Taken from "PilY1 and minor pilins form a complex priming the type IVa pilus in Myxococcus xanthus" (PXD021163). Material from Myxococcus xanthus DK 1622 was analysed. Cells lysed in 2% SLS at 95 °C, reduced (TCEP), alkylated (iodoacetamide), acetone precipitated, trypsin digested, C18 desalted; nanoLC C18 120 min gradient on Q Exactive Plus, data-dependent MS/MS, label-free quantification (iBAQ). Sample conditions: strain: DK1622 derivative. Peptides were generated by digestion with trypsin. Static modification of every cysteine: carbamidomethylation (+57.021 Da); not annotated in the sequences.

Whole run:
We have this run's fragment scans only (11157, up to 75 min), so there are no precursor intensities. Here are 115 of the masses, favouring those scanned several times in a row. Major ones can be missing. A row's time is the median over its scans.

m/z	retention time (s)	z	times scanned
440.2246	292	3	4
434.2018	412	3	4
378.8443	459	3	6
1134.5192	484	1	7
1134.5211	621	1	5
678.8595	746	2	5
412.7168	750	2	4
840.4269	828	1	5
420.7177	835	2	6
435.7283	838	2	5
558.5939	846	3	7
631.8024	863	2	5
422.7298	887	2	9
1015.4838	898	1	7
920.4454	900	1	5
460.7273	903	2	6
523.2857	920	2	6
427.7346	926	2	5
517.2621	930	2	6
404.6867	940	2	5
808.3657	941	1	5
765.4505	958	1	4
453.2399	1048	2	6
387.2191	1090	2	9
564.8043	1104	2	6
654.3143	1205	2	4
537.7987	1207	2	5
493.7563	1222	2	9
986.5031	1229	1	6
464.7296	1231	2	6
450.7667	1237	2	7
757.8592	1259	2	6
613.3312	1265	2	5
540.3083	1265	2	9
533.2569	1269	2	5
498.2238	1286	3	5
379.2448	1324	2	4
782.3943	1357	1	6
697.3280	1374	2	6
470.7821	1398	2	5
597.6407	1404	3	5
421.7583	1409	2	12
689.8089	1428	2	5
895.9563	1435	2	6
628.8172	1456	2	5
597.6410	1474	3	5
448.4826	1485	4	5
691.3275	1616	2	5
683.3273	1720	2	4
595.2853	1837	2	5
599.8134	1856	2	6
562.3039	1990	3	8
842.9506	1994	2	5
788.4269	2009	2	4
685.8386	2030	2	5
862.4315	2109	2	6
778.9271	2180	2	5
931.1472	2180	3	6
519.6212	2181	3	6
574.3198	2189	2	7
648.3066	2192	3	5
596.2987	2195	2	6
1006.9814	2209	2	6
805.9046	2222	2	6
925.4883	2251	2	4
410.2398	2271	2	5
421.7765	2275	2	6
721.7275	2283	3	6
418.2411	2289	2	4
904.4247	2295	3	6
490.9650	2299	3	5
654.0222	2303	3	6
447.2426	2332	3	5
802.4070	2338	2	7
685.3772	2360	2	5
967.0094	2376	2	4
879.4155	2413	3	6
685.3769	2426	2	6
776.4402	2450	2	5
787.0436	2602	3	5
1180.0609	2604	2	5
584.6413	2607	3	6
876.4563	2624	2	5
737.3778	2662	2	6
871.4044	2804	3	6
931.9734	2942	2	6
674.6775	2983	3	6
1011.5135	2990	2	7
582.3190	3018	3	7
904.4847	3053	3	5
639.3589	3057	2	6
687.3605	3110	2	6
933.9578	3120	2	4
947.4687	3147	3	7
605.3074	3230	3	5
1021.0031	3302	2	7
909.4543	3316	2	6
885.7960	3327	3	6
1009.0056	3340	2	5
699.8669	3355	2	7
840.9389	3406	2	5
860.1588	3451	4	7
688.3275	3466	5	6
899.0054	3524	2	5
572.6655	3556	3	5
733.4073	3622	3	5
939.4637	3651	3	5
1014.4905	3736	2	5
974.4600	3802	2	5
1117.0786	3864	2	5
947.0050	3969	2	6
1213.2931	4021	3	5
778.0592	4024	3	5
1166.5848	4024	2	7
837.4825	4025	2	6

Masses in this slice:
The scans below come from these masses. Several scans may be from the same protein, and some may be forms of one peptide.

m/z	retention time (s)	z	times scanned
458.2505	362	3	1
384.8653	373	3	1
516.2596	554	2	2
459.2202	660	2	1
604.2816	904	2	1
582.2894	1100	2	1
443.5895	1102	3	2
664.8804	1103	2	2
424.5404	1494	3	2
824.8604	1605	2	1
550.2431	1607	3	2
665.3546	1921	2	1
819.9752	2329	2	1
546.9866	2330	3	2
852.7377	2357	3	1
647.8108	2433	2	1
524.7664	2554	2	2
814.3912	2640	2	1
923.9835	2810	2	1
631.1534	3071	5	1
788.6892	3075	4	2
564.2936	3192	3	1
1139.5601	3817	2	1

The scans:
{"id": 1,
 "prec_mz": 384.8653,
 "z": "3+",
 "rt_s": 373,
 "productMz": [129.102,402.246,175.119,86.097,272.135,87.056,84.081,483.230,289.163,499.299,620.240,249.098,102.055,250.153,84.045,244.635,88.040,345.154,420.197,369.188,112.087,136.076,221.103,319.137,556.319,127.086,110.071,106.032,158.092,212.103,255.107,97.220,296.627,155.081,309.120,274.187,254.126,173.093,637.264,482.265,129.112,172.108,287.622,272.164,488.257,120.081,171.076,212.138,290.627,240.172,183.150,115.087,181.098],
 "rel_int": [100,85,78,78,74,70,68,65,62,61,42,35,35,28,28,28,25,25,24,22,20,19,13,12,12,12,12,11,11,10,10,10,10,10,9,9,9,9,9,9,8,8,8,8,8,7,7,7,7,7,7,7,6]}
First choice: RDPNNGPLNR
ID confidence: 99%
Lower-ranked matches: none found
Fragment annotation: 175.119 (y1 +R), 289.163 (y2 +N), 402.246 (y3 +L), 499.299 (y4 +P), 250.153 (y4++), 556.319 (y5 +G), 272.135 (b2 +RD), 369.188 (b3 +P), 483.230 (b4 +N), 158.092 (y1-NH3), 254.126 (b2-H2O), 255.107 (b2-NH3), 290.627 (b5-NH3++), 637.264 (b6-NH3), 319.137 (b6-NH3++), 129.112 (a1), 127.086 (internal-GP-CO), 155.081 (internal-GP), 212.103 (internal-PN), 86.097 (Imm-L/I), 87.056 (Imm-N), 88.040 (Imm-D), 112.087 (Imm-R-NH3)

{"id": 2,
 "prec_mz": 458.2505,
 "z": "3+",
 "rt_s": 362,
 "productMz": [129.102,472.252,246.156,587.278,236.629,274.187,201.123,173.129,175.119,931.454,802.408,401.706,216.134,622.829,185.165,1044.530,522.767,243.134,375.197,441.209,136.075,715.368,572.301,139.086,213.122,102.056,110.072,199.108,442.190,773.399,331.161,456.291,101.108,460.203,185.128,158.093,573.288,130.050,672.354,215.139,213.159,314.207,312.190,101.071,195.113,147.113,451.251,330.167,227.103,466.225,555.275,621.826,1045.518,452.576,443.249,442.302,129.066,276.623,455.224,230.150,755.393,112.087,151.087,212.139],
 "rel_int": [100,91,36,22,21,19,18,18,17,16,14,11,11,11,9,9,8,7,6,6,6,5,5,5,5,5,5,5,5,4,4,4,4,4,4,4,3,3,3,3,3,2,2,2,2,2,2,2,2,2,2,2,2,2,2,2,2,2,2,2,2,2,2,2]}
First choice: KTVIESKDPEAR
ID confidence: 90%
Lower-ranked matches: none found
Fragment annotation: 175.119 (y1 +R), 246.156 (y2 +A), 375.197 (y3 +E), 472.252 (y4 +P), 236.629 (y4++), 587.278 (y5 +D), 715.368 (y6 +K), 802.408 (y7 +S), 401.706 (y7++), 931.454 (y8 +E), 466.225 (y8++), 1044.530 (y9 +I), 522.767 (y9++), 572.301 (y10++ +V), 622.829 (y11++ +T), 230.150 (b2 +KT), 442.302 (b4 +VI), 451.251 (b8++), 158.093 (y1-NH3), 455.224 (y4-NH3), 212.139 (b2-H2O), 213.122 (b2-NH3), 312.190 (b3-NH3), 101.108 (a1), 452.576 (precursor-NH3+++), 173.129 (internal-TV-CO), 185.165 (internal-VI-CO), 199.108 (internal-PE-CO), 201.123 (internal-TV), 213.159 (internal-VI), 215.139 (internal-IE-CO), 216.134 (internal-SK), 227.103 (internal-PE), 243.134 (internal-IE), 314.207 (internal-TVI), 330.167 (internal-IES), 331.161 (internal-SKD), 443.249 (internal-TVIE), 460.203 (internal-ESKD), 102.056 (Imm-E), 112.087 (Imm-R-NH3)

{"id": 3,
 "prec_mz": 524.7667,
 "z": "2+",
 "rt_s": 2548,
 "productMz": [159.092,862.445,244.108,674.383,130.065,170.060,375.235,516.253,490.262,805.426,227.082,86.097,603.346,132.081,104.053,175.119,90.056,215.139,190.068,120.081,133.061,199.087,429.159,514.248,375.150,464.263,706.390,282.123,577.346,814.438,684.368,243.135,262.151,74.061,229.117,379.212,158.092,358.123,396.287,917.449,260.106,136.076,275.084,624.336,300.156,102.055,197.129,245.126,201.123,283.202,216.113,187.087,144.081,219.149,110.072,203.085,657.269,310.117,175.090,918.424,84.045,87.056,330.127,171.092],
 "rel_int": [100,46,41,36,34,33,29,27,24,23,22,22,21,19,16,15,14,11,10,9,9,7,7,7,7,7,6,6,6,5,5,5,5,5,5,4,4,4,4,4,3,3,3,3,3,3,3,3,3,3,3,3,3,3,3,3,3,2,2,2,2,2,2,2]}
First choice: WGMAIDLSR
ID confidence: 99%
Lower-ranked matches: none found
Fragment annotation: 175.119 (y1 +R), 262.151 (y2 +S), 375.235 (y3 +L), 490.262 (y4 +D), 603.346 (y5 +I), 674.383 (y6 +A), 805.426 (y7 +M), 862.445 (y8 +G), 244.108 (b2 +WG), 375.150 (b3 +M), 158.092 (y1-NH3), 245.126 (y2-NH3), 216.113 (a2), 516.253 (precursor-NH3++), 175.090 (internal-MA-CO), 201.123 (internal-LS), 203.085 (internal-MA), 229.117 (internal-ID), 260.106 (internal-GMA), 300.156 (internal-AID), 86.097 (Imm-L/I), 104.053 (Imm-M), 159.092 (Imm-W)

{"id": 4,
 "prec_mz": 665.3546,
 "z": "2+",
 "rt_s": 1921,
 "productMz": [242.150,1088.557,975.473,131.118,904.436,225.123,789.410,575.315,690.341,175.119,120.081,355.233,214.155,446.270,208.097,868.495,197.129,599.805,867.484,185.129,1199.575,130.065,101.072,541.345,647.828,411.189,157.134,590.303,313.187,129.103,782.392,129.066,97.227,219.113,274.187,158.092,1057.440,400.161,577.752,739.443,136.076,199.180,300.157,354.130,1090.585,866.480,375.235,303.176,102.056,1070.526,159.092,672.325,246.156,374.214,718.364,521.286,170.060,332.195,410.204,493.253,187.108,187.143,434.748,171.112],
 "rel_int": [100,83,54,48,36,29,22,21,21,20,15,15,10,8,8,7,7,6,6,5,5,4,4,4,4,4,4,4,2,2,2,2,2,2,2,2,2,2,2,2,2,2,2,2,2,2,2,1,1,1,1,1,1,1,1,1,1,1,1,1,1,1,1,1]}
First choice: LQLADVDEATVR
ID confidence: 99%
Lower-ranked matches: none found
Fragment annotation: 175.119 (y1 +R), 274.187 (y2 +V), 375.235 (y3 +T), 446.270 (y4 +A), 575.315 (y5 +E), 690.341 (y6 +D), 789.410 (y7 +V), 904.436 (y8 +D), 975.473 (y9 +A), 1088.557 (y10 +L), 242.150 (b2 +LQ), 355.233 (b3 +L), 158.092 (y1-NH3), 672.325 (y6-H2O), 599.805 (y11-H2O++), 225.123 (b2-NH3), 214.155 (a2), 157.134 (internal-LA-CO), 185.129 (internal-LA), 300.157 (internal-LAD), 313.187 (internal-QLA), 101.072 (Imm-Q), 102.056 (Imm-E)

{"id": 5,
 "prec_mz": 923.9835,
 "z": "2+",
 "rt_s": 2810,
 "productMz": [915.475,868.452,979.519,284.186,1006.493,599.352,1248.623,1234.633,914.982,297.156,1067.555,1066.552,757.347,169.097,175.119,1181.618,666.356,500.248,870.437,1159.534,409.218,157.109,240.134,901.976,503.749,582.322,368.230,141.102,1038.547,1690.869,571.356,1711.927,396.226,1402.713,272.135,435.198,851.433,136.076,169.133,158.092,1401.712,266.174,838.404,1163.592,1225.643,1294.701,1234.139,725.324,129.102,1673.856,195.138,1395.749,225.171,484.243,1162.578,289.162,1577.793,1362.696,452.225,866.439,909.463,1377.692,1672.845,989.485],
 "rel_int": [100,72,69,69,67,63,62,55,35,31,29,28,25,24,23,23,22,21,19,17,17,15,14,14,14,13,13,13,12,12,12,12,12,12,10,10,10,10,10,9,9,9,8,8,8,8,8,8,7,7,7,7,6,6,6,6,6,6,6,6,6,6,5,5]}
First choice: RLSLEPGDLAELTYGGR
ID confidence: 99%
Lower-ranked matches: none found
Fragment annotation: 175.119 (y1 +R), 289.162 (y3 +GG), 452.225 (y4 +Y), 666.356 (y6 +LT), 866.439 (y8 +AE), 979.519 (y9 +L), 1248.623 (y12 +PGD), 1577.793 (y15 +SLE), 1690.869 (y16 +L), 599.352 (b5), 868.452 (b8 +PGD), 1181.618 (b11 +LAE), 1294.701 (b12 +L), 1395.749 (b13 +T), 1672.845 (b16 +YGG), 157.109 (y1-H2O), 158.092 (y1-NH3), 272.135 (y3-NH3), 435.198 (y4-NH3), 582.322 (b5-NH3), 851.433 (b8-NH3), 571.356 (a5), 914.982 (precursor-H2O++), 915.475 (precursor-NH3++), 136.076 (Imm-Y), 1673.856 (b16 isotope)

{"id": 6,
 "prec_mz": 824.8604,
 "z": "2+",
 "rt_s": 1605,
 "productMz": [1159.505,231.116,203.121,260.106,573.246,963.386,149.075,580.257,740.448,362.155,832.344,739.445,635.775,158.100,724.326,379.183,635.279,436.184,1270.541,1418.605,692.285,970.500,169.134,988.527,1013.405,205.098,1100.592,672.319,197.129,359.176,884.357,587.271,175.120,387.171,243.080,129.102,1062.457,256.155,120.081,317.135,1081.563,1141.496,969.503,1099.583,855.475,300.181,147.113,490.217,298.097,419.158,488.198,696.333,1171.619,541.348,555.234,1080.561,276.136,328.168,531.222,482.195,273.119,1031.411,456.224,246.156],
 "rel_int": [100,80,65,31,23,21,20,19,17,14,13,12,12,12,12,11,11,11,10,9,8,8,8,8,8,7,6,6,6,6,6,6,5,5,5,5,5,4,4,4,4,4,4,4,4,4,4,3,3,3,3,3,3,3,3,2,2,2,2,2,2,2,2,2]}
First choice: MVMQPVMCVHCEK
ID confidence: 99%
Lower-ranked matches: none found
Fragment annotation: 147.113 (y1 +K), 436.184 (y3 +CE), 573.246 (y4 +H), 672.319 (y5 +V), 832.344 (y6 +C), 963.386 (y7 +M), 482.195 (y7++), 1062.457 (y8 +V), 1159.505 (y9 +P), 580.257 (y9++), 1418.605 (y11 +MQ), 231.116 (b2 +MV), 362.155 (b3 +M), 490.217 (b4 +Q), 587.271 (b5 +P), 129.102 (y1-H2O), 419.158 (y3-NH3), 555.234 (y4-H2O), 1141.496 (y9-H2O), 1270.541 (y10-NH3), 635.279 (y10-H2O++), 635.775 (y10-NH3++), 203.121 (a2), 169.134 (internal-PV-CO), 197.129 (internal-PV), 260.106 (internal-MQ), 298.097 (internal-HC), 328.168 (internal-PVM), 359.176 (internal-VMQ), 456.224 (internal-VMQP), 488.198 (internal-PVMC), 724.326 (internal-PVMCVH)

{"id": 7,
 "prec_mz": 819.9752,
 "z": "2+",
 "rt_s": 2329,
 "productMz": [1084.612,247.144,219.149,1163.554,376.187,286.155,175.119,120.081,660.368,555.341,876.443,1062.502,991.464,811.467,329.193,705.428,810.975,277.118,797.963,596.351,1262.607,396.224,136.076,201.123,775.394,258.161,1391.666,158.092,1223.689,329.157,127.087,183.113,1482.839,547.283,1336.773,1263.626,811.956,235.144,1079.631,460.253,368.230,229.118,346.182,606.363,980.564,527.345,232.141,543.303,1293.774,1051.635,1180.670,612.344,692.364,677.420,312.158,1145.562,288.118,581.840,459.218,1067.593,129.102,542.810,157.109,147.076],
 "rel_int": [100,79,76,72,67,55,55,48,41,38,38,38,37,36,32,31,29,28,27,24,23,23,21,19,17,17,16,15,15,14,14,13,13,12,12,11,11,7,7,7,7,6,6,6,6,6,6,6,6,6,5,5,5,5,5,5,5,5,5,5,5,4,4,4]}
First choice: VWIRPGTGLVTINGR
ID confidence: 99%
Lower-ranked matches: none found
Fragment annotation: 175.119 (y1 +R), 232.141 (y2 +G), 346.182 (y3 +N), 1084.612 (y11), 542.810 (y11++), 286.155 (b2 +VW), 555.341 (b4 +IR), 980.564 (b9), 1079.631 (b10 +V), 1180.670 (b11 +T), 1293.774 (b12 +I), 157.109 (y1-H2O), 158.092 (y1-NH3), 329.157 (y3-NH3), 1067.593 (y11-NH3), 1223.689 (y12-NH3), 612.344 (y12-NH3++), 1336.773 (y13-NH3), 581.840 (b11-H2O++), 258.161 (a2), 527.345 (a4), 1051.635 (a10), 810.975 (precursor-H2O++), 811.467 (precursor-NH3++)
Likely interfering peptide: VFEVTADTDLSGVER (2+), giving 247.144 (b2), 376.187 (b3), 460.253 (y4), 547.283 (y5), 660.368 (y6), 775.394 (y7), 876.443 (y8), 991.464 (y9), 1062.502 (y10), 1163.554 (y11), 1391.666 (y13)

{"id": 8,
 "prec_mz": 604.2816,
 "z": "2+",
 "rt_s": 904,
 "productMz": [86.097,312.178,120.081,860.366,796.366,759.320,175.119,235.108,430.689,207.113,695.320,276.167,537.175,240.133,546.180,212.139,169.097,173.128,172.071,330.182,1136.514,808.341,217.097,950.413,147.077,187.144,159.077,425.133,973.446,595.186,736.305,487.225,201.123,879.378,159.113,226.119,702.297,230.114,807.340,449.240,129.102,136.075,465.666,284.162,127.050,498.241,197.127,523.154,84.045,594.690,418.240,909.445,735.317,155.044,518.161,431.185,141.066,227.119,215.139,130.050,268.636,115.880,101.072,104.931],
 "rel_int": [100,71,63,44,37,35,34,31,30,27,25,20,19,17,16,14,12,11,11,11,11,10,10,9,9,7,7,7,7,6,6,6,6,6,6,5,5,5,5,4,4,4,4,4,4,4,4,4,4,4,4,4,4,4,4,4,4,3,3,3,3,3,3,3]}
First choice: FSITGGM(+15.99)ADHR
ID confidence: 99%
Lower-ranked matches: none found
Fragment annotation: 175.119 (y1 +R), 312.178 (y2 +H), 498.241 (y4 +AD), 702.297 (y6 +GM(+15.99)), 759.320 (y7 +G), 860.366 (y8 +T), 430.689 (y8++), 973.446 (y9 +I), 487.225 (y9++), 235.108 (b2 +FS), 449.240 (b4 +IT), 695.320 (y7-CH4SO), 796.366 (y8-CH4SO), 217.097 (b2-H2O), 330.182 (b3-H2O), 207.113 (a2), 141.066 (internal-TG-H2O), 159.077 (internal-TG), 173.128 (internal-SI-CO), 187.144 (internal-IT-CO), 197.127 (internal-IT-H2O), 201.123 (internal-SI), 215.139 (internal-IT), 86.097 (Imm-L/I), 120.081 (Imm-F)

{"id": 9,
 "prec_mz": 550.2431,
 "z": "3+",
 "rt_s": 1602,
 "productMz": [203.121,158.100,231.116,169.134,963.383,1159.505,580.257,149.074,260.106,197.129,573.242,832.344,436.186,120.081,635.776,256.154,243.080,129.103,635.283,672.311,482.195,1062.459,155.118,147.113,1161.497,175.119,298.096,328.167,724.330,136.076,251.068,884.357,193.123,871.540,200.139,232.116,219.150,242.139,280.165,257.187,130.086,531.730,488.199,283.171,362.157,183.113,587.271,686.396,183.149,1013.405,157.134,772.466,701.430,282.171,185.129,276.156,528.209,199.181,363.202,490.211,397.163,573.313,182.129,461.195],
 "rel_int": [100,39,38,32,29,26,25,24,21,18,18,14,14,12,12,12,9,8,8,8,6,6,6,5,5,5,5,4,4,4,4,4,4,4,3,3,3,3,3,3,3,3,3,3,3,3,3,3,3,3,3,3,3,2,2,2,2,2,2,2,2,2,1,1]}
The same neutral mass as scan 6, at another charge and at about the same time. Shared peaks include that scan's y4, y5, y6, y7, y7++, y8, y9 and y9++.
First choice: MVMQPVMCVHCEK
ID confidence: 99%
Lower-ranked matches: none found
Fragment annotation: 147.113 (y1 +K), 276.156 (y2 +E), 436.186 (y3 +C), 573.242 (y4 +H), 672.311 (y5 +V), 832.344 (y6 +C), 963.383 (y7 +M), 482.195 (y7++), 1062.459 (y8 +V), 531.730 (y8++), 1159.505 (y9 +P), 580.257 (y9++), 231.116 (b2 +MV), 362.157 (b3 +M), 490.211 (b4 +Q), 587.271 (b5 +P), 129.103 (y1-H2O), 130.086 (y1-NH3), 635.283 (y10-H2O++), 635.776 (y10-NH3++), 203.121 (a2), 169.134 (internal-PV-CO), 197.129 (internal-PV), 260.106 (internal-MQ), 298.096 (internal-HC), 328.167 (internal-PVM), 397.163 (internal-CVH), 488.199 (internal-PVMC), 528.209 (internal-MCVH), 724.330 (internal-PVMCVH)

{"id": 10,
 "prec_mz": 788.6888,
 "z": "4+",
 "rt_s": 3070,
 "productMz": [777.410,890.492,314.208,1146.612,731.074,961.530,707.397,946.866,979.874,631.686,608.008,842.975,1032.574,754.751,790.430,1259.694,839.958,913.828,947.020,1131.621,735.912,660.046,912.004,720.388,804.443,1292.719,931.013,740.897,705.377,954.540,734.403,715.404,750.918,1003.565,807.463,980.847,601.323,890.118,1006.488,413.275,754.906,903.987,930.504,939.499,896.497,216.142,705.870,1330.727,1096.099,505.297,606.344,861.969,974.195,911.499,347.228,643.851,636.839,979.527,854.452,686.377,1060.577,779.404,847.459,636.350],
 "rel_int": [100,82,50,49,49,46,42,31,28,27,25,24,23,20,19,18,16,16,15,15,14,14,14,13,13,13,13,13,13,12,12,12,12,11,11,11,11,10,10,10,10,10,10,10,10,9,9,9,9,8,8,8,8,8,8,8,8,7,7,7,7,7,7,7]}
First choice: TLVVAGERQPAAVHALAHAINAALGNTGTTVK
ID confidence: 99%
Lower-ranked matches: none found
Fragment annotation: 347.228 (y3 +TVK), 505.297 (y5 +GT), 606.344 (y6 +T), 720.388 (y7 +N), 777.410 (y8 +G), 890.492 (y9 +L), 961.530 (y10 +A), 1032.574 (y11 +A), 1146.612 (y12 +N), 1259.694 (y13 +I), 1330.727 (y14 +A), 734.403 (y15++ +H), 861.969 (y18++ +ALA), 930.504 (y19++ +H), 913.828 (y28+++), 979.874 (y30+++ +VV), 314.208 (b3 +TLV), 413.275 (b4 +V), 954.540 (b9), 1292.719 (b13), 715.404 (b14++ +H), 750.918 (b15++ +A), 807.463 (b16++ +L), 842.975 (b17++ +A), 911.499 (b18++ +H), 608.008 (b18+++), 947.020 (b19++ +A), 631.686 (b19+++), 1003.565 (b20++ +I), 1060.577 (b21++ +N), 707.397 (b21+++), 1096.099 (b22++ +A), 731.074 (b22+++), 1131.621 (b23++ +A), 754.751 (b23+++), 912.004 (b18++ isotope), 931.013 (y19++ isotope)

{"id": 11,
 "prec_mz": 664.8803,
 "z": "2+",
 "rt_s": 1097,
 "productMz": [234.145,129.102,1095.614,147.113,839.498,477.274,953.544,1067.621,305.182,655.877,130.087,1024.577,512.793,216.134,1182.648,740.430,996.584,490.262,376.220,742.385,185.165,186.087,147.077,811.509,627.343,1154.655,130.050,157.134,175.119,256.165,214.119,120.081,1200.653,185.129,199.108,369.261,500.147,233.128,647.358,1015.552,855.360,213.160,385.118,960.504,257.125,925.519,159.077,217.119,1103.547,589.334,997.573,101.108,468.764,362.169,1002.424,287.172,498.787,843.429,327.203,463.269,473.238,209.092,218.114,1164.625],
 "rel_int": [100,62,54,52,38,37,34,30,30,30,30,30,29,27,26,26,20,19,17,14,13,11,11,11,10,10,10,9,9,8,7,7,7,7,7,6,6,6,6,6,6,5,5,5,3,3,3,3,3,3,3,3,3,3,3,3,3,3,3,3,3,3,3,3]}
First choice: VLREELVNAASK
ID confidence: 99%
Lower-ranked matches: none found
Fragment annotation: 147.113 (y1 +K), 234.145 (y2 +S), 305.182 (y3 +A), 376.220 (y4 +A), 490.262 (y5 +N), 589.334 (y6 +V), 960.504 (y9 +EEL), 213.160 (b2 +VL), 369.261 (b3 +R), 627.343 (b5 +EE), 740.430 (b6 +L), 839.498 (b7 +V), 953.544 (b8 +N), 477.274 (b8++), 1024.577 (b9 +A), 512.793 (b9++), 1095.614 (b10 +A), 1182.648 (b11 +S), 129.102 (y1-H2O), 130.087 (y1-NH3), 216.134 (y2-H2O), 217.119 (y2-NH3), 287.172 (y3-H2O), 473.238 (y5-NH3), 468.764 (b8-NH3++), 185.165 (a2), 811.509 (a7), 996.584 (a9), 1067.621 (a10), 1154.655 (a11), 655.877 (precursor-H2O++), 159.077 (internal-AS), 186.087 (internal-NA), 214.119 (internal-VN), 257.125 (internal-NAA), 327.203 (internal-LVN), 101.108 (Imm-K)

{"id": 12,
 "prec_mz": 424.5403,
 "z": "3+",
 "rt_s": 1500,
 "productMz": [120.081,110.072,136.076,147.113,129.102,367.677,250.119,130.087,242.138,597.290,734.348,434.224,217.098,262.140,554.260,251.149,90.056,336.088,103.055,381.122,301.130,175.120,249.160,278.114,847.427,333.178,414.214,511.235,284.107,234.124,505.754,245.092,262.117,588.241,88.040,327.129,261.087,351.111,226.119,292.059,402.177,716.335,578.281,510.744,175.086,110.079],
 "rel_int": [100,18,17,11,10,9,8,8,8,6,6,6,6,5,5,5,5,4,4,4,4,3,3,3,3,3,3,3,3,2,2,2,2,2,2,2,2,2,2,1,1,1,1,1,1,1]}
First choice: FNYLHYTADK
ID confidence: 99%
Lower-ranked matches: none found
Fragment annotation: 147.113 (y1 +K), 262.140 (y2 +D), 333.178 (y3 +A), 434.224 (y4 +T), 597.290 (y5 +Y), 734.348 (y6 +H), 367.677 (y6++), 847.427 (y7 +L), 505.754 (y8++ +Y), 262.117 (b2 +FN), 129.102 (y1-H2O), 130.087 (y1-NH3), 716.335 (y6-H2O), 554.260 (y9-NH3++), 245.092 (b2-NH3), 234.124 (a2), 250.119 (internal-NY-CO), 251.149 (internal-LH), 278.114 (internal-NY), 301.130 (internal-HY), 402.177 (internal-HYT), 414.214 (internal-YLH), 88.040 (Imm-D), 110.072 (Imm-H), 120.081 (Imm-F), 136.076 (Imm-Y)

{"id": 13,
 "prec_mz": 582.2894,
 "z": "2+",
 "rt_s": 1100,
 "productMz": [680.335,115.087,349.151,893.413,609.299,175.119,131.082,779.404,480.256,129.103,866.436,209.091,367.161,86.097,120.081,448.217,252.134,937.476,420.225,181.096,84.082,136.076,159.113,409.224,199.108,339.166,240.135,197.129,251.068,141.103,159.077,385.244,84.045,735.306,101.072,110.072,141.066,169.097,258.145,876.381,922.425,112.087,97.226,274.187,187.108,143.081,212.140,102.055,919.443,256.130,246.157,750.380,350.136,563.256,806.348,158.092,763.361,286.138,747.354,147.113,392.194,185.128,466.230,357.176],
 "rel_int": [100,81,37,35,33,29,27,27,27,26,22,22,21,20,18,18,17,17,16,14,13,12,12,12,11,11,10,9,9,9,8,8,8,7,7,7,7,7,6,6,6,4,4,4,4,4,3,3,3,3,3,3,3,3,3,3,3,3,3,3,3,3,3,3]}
First choice: EPASVAEAYAR
ID confidence: 99%
Lower-ranked matches: none found
Fragment annotation: 175.119 (y1 +R), 246.157 (y2 +A), 409.224 (y3 +Y), 480.256 (y4 +A), 609.299 (y5 +E), 680.335 (y6 +A), 779.404 (y7 +V), 866.436 (y8 +S), 937.476 (y9 +A), 158.092 (y1-NH3), 392.194 (y3-NH3), 209.091 (b2-H2O), 367.161 (b4-H2O), 466.230 (b5-H2O), 102.055 (a1), 199.108 (a2), 131.082 (internal-AS-CO), 141.066 (internal-AS-H2O), 141.103 (internal-PA-CO), 159.077 (internal-AS), 159.113 (internal-SV-CO), 169.097 (internal-PA), 187.108 (internal-SV), 240.135 (internal-ASV-H2O), 256.130 (internal-PAS), 258.145 (internal-ASV), 84.045 (Imm-E-H2O), 112.087 (Imm-R-NH3), 136.076 (Imm-Y)

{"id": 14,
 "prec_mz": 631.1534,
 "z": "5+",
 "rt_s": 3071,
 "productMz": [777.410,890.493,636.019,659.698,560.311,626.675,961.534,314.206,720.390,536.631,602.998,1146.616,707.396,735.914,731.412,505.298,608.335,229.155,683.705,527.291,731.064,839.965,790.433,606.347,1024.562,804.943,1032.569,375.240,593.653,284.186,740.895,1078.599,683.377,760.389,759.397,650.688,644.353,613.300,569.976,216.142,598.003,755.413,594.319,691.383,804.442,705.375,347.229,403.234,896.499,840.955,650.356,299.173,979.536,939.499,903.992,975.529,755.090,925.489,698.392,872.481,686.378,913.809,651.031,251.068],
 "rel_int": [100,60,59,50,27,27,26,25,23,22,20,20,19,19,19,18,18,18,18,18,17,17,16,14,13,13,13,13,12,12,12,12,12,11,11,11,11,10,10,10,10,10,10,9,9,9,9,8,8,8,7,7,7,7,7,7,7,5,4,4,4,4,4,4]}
The same neutral mass as scan 10, at another charge and at about the same time. Recurring here: that scan's y5, y6, y7, y8, y9, y10, y11 and y12.
First choice: TLVVAGERQPAAVHALAHAINAALGNTGTTVK
ID confidence: 90%
Lower-ranked matches: none found
Fragment annotation: 347.229 (y3 +TVK), 505.298 (y5 +GT), 606.347 (y6 +T), 720.390 (y7 +N), 777.410 (y8 +G), 890.493 (y9 +L), 961.534 (y10 +A), 1032.569 (y11 +A), 1146.616 (y12 +N), 314.206 (b3 +TLV), 707.396 (b21+++), 229.155 (y2-NH3), 759.397 (y8-H2O), 760.389 (y8-NH3), 872.481 (y9-H2O), 299.173 (internal-AIN)

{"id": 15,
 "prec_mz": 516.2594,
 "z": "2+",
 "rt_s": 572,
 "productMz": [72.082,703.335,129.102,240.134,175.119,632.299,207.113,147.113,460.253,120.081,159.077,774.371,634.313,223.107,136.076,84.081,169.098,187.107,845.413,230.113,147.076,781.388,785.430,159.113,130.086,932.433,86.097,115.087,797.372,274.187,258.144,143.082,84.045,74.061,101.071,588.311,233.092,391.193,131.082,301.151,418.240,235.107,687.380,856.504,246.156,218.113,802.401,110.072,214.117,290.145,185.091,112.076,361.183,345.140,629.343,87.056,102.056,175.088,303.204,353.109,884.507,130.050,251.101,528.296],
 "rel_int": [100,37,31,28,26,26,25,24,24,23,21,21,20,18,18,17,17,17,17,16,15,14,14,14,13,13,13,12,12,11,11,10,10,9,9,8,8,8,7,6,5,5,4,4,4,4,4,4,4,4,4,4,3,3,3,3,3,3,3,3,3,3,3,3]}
First choice: TGADVQVGER
ID confidence: 99%
Lower-ranked matches: none found
Fragment annotation: 175.119 (y1 +R), 361.183 (y3 +GE), 460.253 (y4 +V), 588.311 (y5 +Q), 687.380 (y6 +V), 802.401 (y7 +D), 159.077 (b2 +TG), 230.113 (b3 +A), 345.140 (b4 +D), 74.061 (a1), 131.082 (a2), 72.082 (Imm-V), 84.045 (Imm-E-H2O), 101.071 (Imm-Q), 102.056 (Imm-E)

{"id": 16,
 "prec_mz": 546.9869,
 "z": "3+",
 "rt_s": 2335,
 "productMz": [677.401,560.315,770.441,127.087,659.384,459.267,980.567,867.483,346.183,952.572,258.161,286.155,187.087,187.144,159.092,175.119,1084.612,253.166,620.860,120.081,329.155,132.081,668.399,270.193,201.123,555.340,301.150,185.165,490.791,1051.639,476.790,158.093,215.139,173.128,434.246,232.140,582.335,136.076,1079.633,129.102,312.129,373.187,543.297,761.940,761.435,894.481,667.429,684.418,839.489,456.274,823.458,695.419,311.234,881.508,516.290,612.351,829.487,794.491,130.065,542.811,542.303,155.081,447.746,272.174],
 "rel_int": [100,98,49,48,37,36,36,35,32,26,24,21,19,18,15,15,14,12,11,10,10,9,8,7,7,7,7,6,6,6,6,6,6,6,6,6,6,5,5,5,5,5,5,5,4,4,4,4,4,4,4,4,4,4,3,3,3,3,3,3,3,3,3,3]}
Same neutral mass as scan 7, at another charge and at about the same time. Recurring here: that scan's b4, b9, b10, y1, y2, y3, y11 and y11++.
First choice: VWIRPGTGLVTINGR
ID confidence: 99%
Lower-ranked matches: none found
Fragment annotation: 175.119 (y1 +R), 232.140 (y2 +G), 346.183 (y3 +N), 459.267 (y4 +I), 560.315 (y5 +T), 659.384 (y6 +V), 829.487 (y8 +GL), 1084.612 (y11 +PGT), 542.811 (y11++), 620.860 (y12++ +R), 677.401 (y13++ +I), 770.441 (y14++ +W), 286.155 (b2 +VW), 555.340 (b4 +IR), 867.483 (b8), 434.246 (b8++), 980.567 (b9 +L), 490.791 (b9++), 1079.633 (b10 +V), 158.093 (y1-NH3), 329.155 (y3-NH3), 542.303 (y5-H2O), 612.351 (y12-NH3++), 668.399 (y13-H2O++), 761.435 (y14-H2O++), 582.335 (b11-NH3++), 258.161 (a2), 839.489 (a8), 952.572 (a9), 1051.639 (a10), 127.087 (internal-PG-CO), 155.081 (internal-PG), 173.128 (internal-VT-CO), 187.144 (internal-TI-CO), 201.123 (internal-VT), 215.139 (internal-TI), 270.193 (internal-IR), 456.274 (internal-WIR), 159.092 (Imm-W), 761.940 (y14-H2O++ isotope)

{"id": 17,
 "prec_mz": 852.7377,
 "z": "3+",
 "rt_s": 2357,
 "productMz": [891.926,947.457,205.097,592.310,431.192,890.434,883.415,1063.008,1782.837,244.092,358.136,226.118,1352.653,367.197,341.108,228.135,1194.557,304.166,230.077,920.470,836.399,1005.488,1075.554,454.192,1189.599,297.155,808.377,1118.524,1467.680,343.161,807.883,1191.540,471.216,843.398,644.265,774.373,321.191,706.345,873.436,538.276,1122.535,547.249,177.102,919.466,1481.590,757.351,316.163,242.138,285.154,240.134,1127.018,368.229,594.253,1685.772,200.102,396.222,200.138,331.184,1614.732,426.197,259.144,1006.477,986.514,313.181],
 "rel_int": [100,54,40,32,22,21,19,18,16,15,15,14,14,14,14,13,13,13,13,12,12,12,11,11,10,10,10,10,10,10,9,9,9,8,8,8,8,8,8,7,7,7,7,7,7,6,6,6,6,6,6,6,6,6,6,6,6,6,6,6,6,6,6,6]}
First choice: FGVQDNLPAFDYNKGPSNPQGYK
ID confidence: 90%
Lower-ranked matches: none found
Fragment annotation: 367.197 (y3 +GYK), 592.310 (y5 +PQ), 706.345 (y6 +N), 890.434 (y8 +PS), 947.457 (y9 +G), 1075.554 (y10 +K), 538.276 (y10++), 1189.599 (y11 +N), 1352.653 (y12 +Y), 1467.680 (y13 +D), 1614.732 (y14 +F), 807.883 (y14++), 1685.772 (y15 +A), 843.398 (y15++), 1782.837 (y16 +P), 891.926 (y16++), 1005.488 (y18++ +NL), 1063.008 (y19++ +D), 1127.018 (y20++ +Q), 205.097 (b2 +FG), 304.166 (b3 +V), 547.249 (b5 +QD), 774.373 (b7 +NL), 883.415 (y16-NH3++), 1118.524 (y20-NH3++), 644.265 (b6-NH3), 757.351 (b7-NH3), 177.102 (a2), 200.138 (internal-VQ-CO), 226.118 (internal-PQ), 228.135 (internal-VQ), 230.077 (internal-DN), 244.092 (internal-QD), 285.154 (internal-GVQ), 316.163 (internal-PAF), 343.161 (internal-VQD), 358.136 (internal-QDN), 396.222 (internal-NLPA), 431.192 (internal-PAFD), 471.216 (internal-QDNL), 594.253 (internal-PAFDY)

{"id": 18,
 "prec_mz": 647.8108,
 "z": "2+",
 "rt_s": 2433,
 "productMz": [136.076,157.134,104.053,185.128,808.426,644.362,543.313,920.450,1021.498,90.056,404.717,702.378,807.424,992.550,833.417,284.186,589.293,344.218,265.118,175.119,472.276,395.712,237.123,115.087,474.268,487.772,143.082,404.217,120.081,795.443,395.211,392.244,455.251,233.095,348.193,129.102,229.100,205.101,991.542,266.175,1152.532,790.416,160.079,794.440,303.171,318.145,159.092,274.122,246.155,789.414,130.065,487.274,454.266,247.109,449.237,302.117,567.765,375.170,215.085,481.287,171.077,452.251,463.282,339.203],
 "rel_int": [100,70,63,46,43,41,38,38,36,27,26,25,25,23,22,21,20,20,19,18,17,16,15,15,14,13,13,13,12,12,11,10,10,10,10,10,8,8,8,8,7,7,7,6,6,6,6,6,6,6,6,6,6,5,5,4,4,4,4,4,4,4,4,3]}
First choice: AAMTSMLDEVAR
ID confidence: 99%
Lower-ranked matches: none found
Fragment annotation: 175.119 (y1 +R), 246.155 (y2 +A), 474.268 (y4 +EV), 589.293 (y5 +D), 702.378 (y6 +L), 833.417 (y7 +M), 920.450 (y8 +S), 1021.498 (y9 +T), 1152.532 (y10 +M), 143.082 (b2 +AA), 274.122 (b3 +M), 375.170 (b4 +T), 567.765 (y10-H2O++), 115.087 (a2), 104.053 (Imm-M)

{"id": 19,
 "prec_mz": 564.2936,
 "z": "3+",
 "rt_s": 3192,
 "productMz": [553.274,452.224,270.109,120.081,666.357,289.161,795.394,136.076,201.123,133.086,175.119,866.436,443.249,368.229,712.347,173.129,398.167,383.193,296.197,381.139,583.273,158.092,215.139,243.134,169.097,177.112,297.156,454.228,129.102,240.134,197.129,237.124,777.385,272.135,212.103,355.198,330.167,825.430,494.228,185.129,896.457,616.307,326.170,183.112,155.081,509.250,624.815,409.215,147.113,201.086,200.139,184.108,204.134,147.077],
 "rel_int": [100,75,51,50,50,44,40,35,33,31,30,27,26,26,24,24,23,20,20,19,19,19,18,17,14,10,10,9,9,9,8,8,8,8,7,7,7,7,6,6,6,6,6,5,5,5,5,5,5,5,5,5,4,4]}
Compared with scan 5, the neutral mass is about 156.09 Da lighter. Shared peaks include that scan's y1, y3, y4, y6 and y8. Shifted by that mass: scan 5's b5 to 443.249 (b4 here), b8 to 712.347 (b7 here).
First choice: LSLEPGDLAELTYGGR
ID confidence: 99%
Lower-ranked matches: none found
Fragment annotation: 175.119 (y1 +R), 289.161 (y3 +GG), 452.224 (y4 +Y), 553.274 (y5 +T), 666.357 (y6 +L), 795.394 (y7 +E), 866.436 (y8 +A), 624.815 (y12++), 201.123 (b2 +LS), 443.249 (b4 +LE), 712.347 (b7 +PGD), 825.430 (b8 +L), 158.092 (y1-NH3), 272.135 (y3-NH3), 777.385 (y7-H2O), 616.307 (y12-NH3++), 183.112 (b2-H2O), 296.197 (b3-H2O), 173.129 (a2), 155.081 (internal-PG), 185.129 (internal-LA), 197.129 (internal-LT-H2O), 201.086 (internal-AE), 215.139 (internal-LT), 243.134 (internal-LE), 270.109 (internal-PGD), 330.167 (internal-SLE), 383.193 (internal-PGDL), 454.228 (internal-PGDLA), 583.273 (internal-PGDLAE), 136.076 (Imm-Y)

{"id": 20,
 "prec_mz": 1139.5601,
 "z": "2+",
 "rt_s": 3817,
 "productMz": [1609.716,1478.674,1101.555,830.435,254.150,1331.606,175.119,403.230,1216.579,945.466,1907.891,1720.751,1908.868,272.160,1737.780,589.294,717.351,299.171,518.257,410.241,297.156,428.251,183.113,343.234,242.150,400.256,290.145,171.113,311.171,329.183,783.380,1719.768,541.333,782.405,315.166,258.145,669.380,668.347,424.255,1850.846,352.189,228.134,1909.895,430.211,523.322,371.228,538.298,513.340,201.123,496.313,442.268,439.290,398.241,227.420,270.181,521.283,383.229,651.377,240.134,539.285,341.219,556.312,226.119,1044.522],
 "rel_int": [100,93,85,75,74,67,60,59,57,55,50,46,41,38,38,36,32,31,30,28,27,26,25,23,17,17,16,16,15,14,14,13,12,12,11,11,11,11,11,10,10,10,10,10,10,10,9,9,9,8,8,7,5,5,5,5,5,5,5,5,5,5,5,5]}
First choice: LSAVGLQMFDDGVDLQADLDR
ID confidence: 99%
Lower-ranked matches: none found
Fragment annotation: 175.119 (y1 +R), 290.145 (y2 +D), 403.230 (y3 +L), 518.257 (y4 +D), 589.294 (y5 +A), 717.351 (y6 +Q), 830.435 (y7 +L), 945.466 (y8 +D), 1044.522 (y9 +V), 1101.555 (y10 +G), 1216.579 (y11 +D), 1331.606 (y12 +D), 1478.674 (y13 +F), 1609.716 (y14 +M), 1737.780 (y15 +Q), 1850.846 (y16 +L), 1907.891 (y17 +G), 201.123 (b2 +LS), 272.160 (b3 +A), 371.228 (b4 +V), 428.251 (b5 +G), 541.333 (b6 +L), 1719.768 (y15-H2O), 1720.751 (y15-NH3), 183.113 (b2-H2O), 254.150 (b3-H2O), 410.241 (b5-H2O), 523.322 (b6-H2O), 651.377 (b7-H2O), 343.234 (a4), 400.256 (a5), 513.340 (a6), 171.113 (internal-AV), 228.134 (internal-AVG), 240.134 (internal-SAV-H2O), 242.150 (internal-LQ), 258.145 (internal-SAV), 270.181 (internal-VGL), 299.171 (internal-GLQ), 315.166 (internal-SAVG), 341.219 (internal-AVGL), 398.241 (internal-VGLQ), 430.211 (internal-GLQM)

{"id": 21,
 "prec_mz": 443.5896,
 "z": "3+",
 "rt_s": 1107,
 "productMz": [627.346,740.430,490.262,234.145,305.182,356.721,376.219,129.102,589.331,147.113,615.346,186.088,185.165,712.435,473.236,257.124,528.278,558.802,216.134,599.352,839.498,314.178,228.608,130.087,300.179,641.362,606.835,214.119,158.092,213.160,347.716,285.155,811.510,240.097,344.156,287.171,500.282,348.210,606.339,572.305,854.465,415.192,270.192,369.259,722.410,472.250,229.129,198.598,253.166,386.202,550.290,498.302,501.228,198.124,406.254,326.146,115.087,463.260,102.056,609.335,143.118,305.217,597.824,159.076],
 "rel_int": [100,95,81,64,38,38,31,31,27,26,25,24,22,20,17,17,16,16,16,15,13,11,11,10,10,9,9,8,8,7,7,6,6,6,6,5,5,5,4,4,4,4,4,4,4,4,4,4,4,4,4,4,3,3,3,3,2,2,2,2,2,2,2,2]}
Same neutral mass as scan 11, in a different charge state and at about the same time. The peaks in common include scan 11's b6, b7, y1, y2, y3, y4, y5 and y6.
First choice: VLREELVNAASK
ID confidence: 99%
Lower-ranked matches: none found
Fragment annotation: 147.113 (y1 +K), 234.145 (y2 +S), 305.182 (y3 +A), 376.219 (y4 +A), 490.262 (y5 +N), 589.331 (y6 +V), 558.802 (y10++), 615.346 (y11++ +L), 213.160 (b2 +VL), 369.259 (b3 +R), 498.302 (b4 +E), 627.346 (b5 +E), 314.178 (b5++), 740.430 (b6 +L), 839.498 (b7 +V), 129.102 (y1-H2O), 130.087 (y1-NH3), 216.134 (y2-H2O), 287.171 (y3-H2O), 472.250 (y5-H2O), 473.236 (y5-NH3), 572.305 (y6-NH3), 550.290 (y10-NH3++), 606.339 (y11-H2O++), 606.835 (y11-NH3++), 609.335 (b5-H2O), 185.165 (a2), 599.352 (a5), 712.435 (a6), 158.092 (internal-NA-CO), 159.076 (internal-AS), 186.088 (internal-NA), 214.119 (internal-VN), 257.124 (internal-NAA), 270.192 (internal-LR), 285.155 (internal-VNA), 344.156 (internal-NAAS), 415.192 (internal-REE), 528.278 (internal-LREE), 102.056 (Imm-E)

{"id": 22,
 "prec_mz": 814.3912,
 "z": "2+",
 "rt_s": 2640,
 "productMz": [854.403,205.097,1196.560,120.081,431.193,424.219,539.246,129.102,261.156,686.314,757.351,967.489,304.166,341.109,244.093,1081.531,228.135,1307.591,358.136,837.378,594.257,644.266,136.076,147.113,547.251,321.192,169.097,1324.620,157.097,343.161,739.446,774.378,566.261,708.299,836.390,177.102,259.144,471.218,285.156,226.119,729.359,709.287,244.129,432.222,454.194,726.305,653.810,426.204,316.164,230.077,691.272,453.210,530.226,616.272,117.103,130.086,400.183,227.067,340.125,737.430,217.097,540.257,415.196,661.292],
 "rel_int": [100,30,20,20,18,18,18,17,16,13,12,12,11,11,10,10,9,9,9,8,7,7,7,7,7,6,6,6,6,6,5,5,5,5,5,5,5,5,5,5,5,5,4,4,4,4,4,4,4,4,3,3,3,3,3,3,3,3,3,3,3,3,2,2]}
Relative to scan 17, this peptide measures about 928.42 Da lighter. Shared peaks include that scan's b2, b3, b5 and b7. Shifted by that mass: scan 17's y12 to 424.219 (y3 here), y13 to 539.246 (y4 here), y14 to 686.314 (y5 here), y15 to 757.351 (y6 here), y16 to 854.403 (y7 here).
First choice: FGVQDNLPAFDYNK
ID confidence: 99%
Lower-ranked matches: none found
Fragment annotation: 147.113 (y1 +K), 261.156 (y2 +N), 424.219 (y3 +Y), 539.246 (y4 +D), 686.314 (y5 +F), 757.351 (y6 +A), 854.403 (y7 +P), 967.489 (y8 +L), 1081.531 (y9 +N), 1196.560 (y10 +D), 1324.620 (y11 +Q), 205.097 (b2 +FG), 304.166 (b3 +V), 432.222 (b4 +Q), 547.251 (b5 +D), 661.292 (b6 +N), 774.378 (b7 +L), 129.102 (y1-H2O), 130.086 (y1-NH3), 244.129 (y2-NH3), 836.390 (y7-H2O), 837.378 (y7-NH3), 1307.591 (y11-NH3), 653.810 (y11-H2O++), 415.196 (b4-NH3), 530.226 (b5-NH3), 644.266 (b6-NH3), 177.102 (a2), 157.097 (internal-GV), 169.097 (internal-PA), 228.135 (internal-VQ), 230.077 (internal-DN), 244.093 (internal-QD), 285.156 (internal-GVQ), 316.164 (internal-PAF), 343.161 (internal-VQD), 358.136 (internal-QDN), 400.183 (internal-GVQD), 431.193 (internal-PAFD), 471.218 (internal-QDNL), 594.257 (internal-PAFDY), 708.299 (internal-PAFDYN), 120.081 (Imm-F), 136.076 (Imm-Y)

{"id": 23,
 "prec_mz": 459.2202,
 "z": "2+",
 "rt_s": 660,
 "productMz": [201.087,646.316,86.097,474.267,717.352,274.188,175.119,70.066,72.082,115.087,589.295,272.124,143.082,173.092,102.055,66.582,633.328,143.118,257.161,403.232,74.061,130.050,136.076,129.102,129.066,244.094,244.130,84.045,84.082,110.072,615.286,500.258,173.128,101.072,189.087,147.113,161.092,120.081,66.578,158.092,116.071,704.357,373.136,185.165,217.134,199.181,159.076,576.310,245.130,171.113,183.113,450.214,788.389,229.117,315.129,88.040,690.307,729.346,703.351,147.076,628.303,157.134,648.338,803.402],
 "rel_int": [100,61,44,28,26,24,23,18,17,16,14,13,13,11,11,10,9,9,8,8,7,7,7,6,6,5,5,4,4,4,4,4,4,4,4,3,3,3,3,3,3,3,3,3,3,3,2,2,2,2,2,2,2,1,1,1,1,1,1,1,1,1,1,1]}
First choice: EAAAAEEAR
ID confidence: 65%
Lower-ranked matches: none of these (35%)
Fragment annotation: 175.119 (y1 +R), 646.316 (y6), 717.352 (y7 +A), 788.389 (y8 +A), 201.087 (b2 +EA), 272.124 (b3 +A), 158.092 (y1-NH3), 628.303 (y6-H2O), 102.055 (a1), 173.092 (a2), 244.130 (a3), 450.214 (precursor-H2O++), 115.087 (internal-AA-CO), 143.082 (internal-AA), 84.045 (Imm-E-H2O)

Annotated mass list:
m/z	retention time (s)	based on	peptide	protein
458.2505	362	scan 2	KTVIESKDPEAR	-
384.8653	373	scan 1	RDPNNGPLNR	Molybdopterin oxidoreductase, iron-sulfur binding subunit (Q1CZF9)
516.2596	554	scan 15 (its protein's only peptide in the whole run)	TGADVQVGER	xseA (rests on one peptide)
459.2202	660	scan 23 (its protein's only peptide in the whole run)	EAAAAEEAR (uncertain)	ftsY, if the peptide is right (rests on one peptide)
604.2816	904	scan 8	FSITGGM(+15.99)ADHR	Molybdopterin oxidoreductase, iron-sulfur binding subunit (Q1CZF9)
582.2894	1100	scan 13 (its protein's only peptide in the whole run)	EPASVAEAYAR	Uncharacterized protein (Q1D582) (rests on one peptide)
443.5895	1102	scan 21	VLREELVNAASK	Molybdopterin oxidoreductase, iron-sulfur binding subunit (Q1CZF9)
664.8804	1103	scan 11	VLREELVNAASK	Molybdopterin oxidoreductase, iron-sulfur binding subunit (Q1CZF9)
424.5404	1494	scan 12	FNYLHYTADK	Molybdopterin oxidoreductase, iron-sulfur binding subunit (Q1CZF9)
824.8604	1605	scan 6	MVMQPVMCVHCEK	Molybdopterin oxidoreductase, iron-sulfur binding subunit (Q1CZF9)
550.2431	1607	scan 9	MVMQPVMCVHCEK	Molybdopterin oxidoreductase, iron-sulfur binding subunit (Q1CZF9)
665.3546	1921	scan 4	LQLADVDEATVR	Uncharacterized protein (Q1D4F9)
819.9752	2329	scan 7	VWIRPGTGLVTINGR	rpsI
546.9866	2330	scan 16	VWIRPGTGLVTINGR	rpsI
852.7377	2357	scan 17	FGVQDNLPAFDYNKGPSNPQGYK	Molybdopterin oxidoreductase, iron-sulfur binding subunit (Q1CZF9)
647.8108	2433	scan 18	AAMTSMLDEVAR	Lipoprotein (Q1D5Q6)
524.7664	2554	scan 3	WGMAIDLSR	Molybdopterin oxidoreductase, iron-sulfur binding subunit (Q1CZF9)
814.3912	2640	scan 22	FGVQDNLPAFDYNK	Molybdopterin oxidoreductase, iron-sulfur binding subunit (Q1CZF9)
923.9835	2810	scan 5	RLSLEPGDLAELTYGGR	Molybdopterin oxidoreductase, iron-sulfur binding subunit (Q1CZF9)
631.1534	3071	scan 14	TLVVAGERQPAAVHALAHAINAALGNTGTTVK	Molybdopterin oxidoreductase, iron-sulfur binding subunit (Q1CZF9)
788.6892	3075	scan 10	TLVVAGERQPAAVHALAHAINAALGNTGTTVK	Molybdopterin oxidoreductase, iron-sulfur binding subunit (Q1CZF9)
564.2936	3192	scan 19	LSLEPGDLAELTYGGR	Molybdopterin oxidoreductase, iron-sulfur binding subunit (Q1CZF9)
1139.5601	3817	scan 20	LSAVGLQMFDDGVDLQADLDR	Uncharacterized protein (Q1D4F9)

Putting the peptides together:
- Scans 1, 3, 5, 6, 8, 9, 10, 11, 12, 14, 17, 19, 21 and 22: 11 peptides of Molybdopterin oxidoreductase, iron-sulfur binding subunit (MXAN_6079, Q1CZF9). These scans cover residues 204-215, 314-323, 331-341, 400-431, 672-688, 797-828, 877-889 and 933-942 of its 1064 residues.
- Scans 4 and 20: 2 peptides of Uncharacterized protein (MXAN_4289, Q1D4F9). These scans cover residues 174-185 and 190-210 of its 496 residues.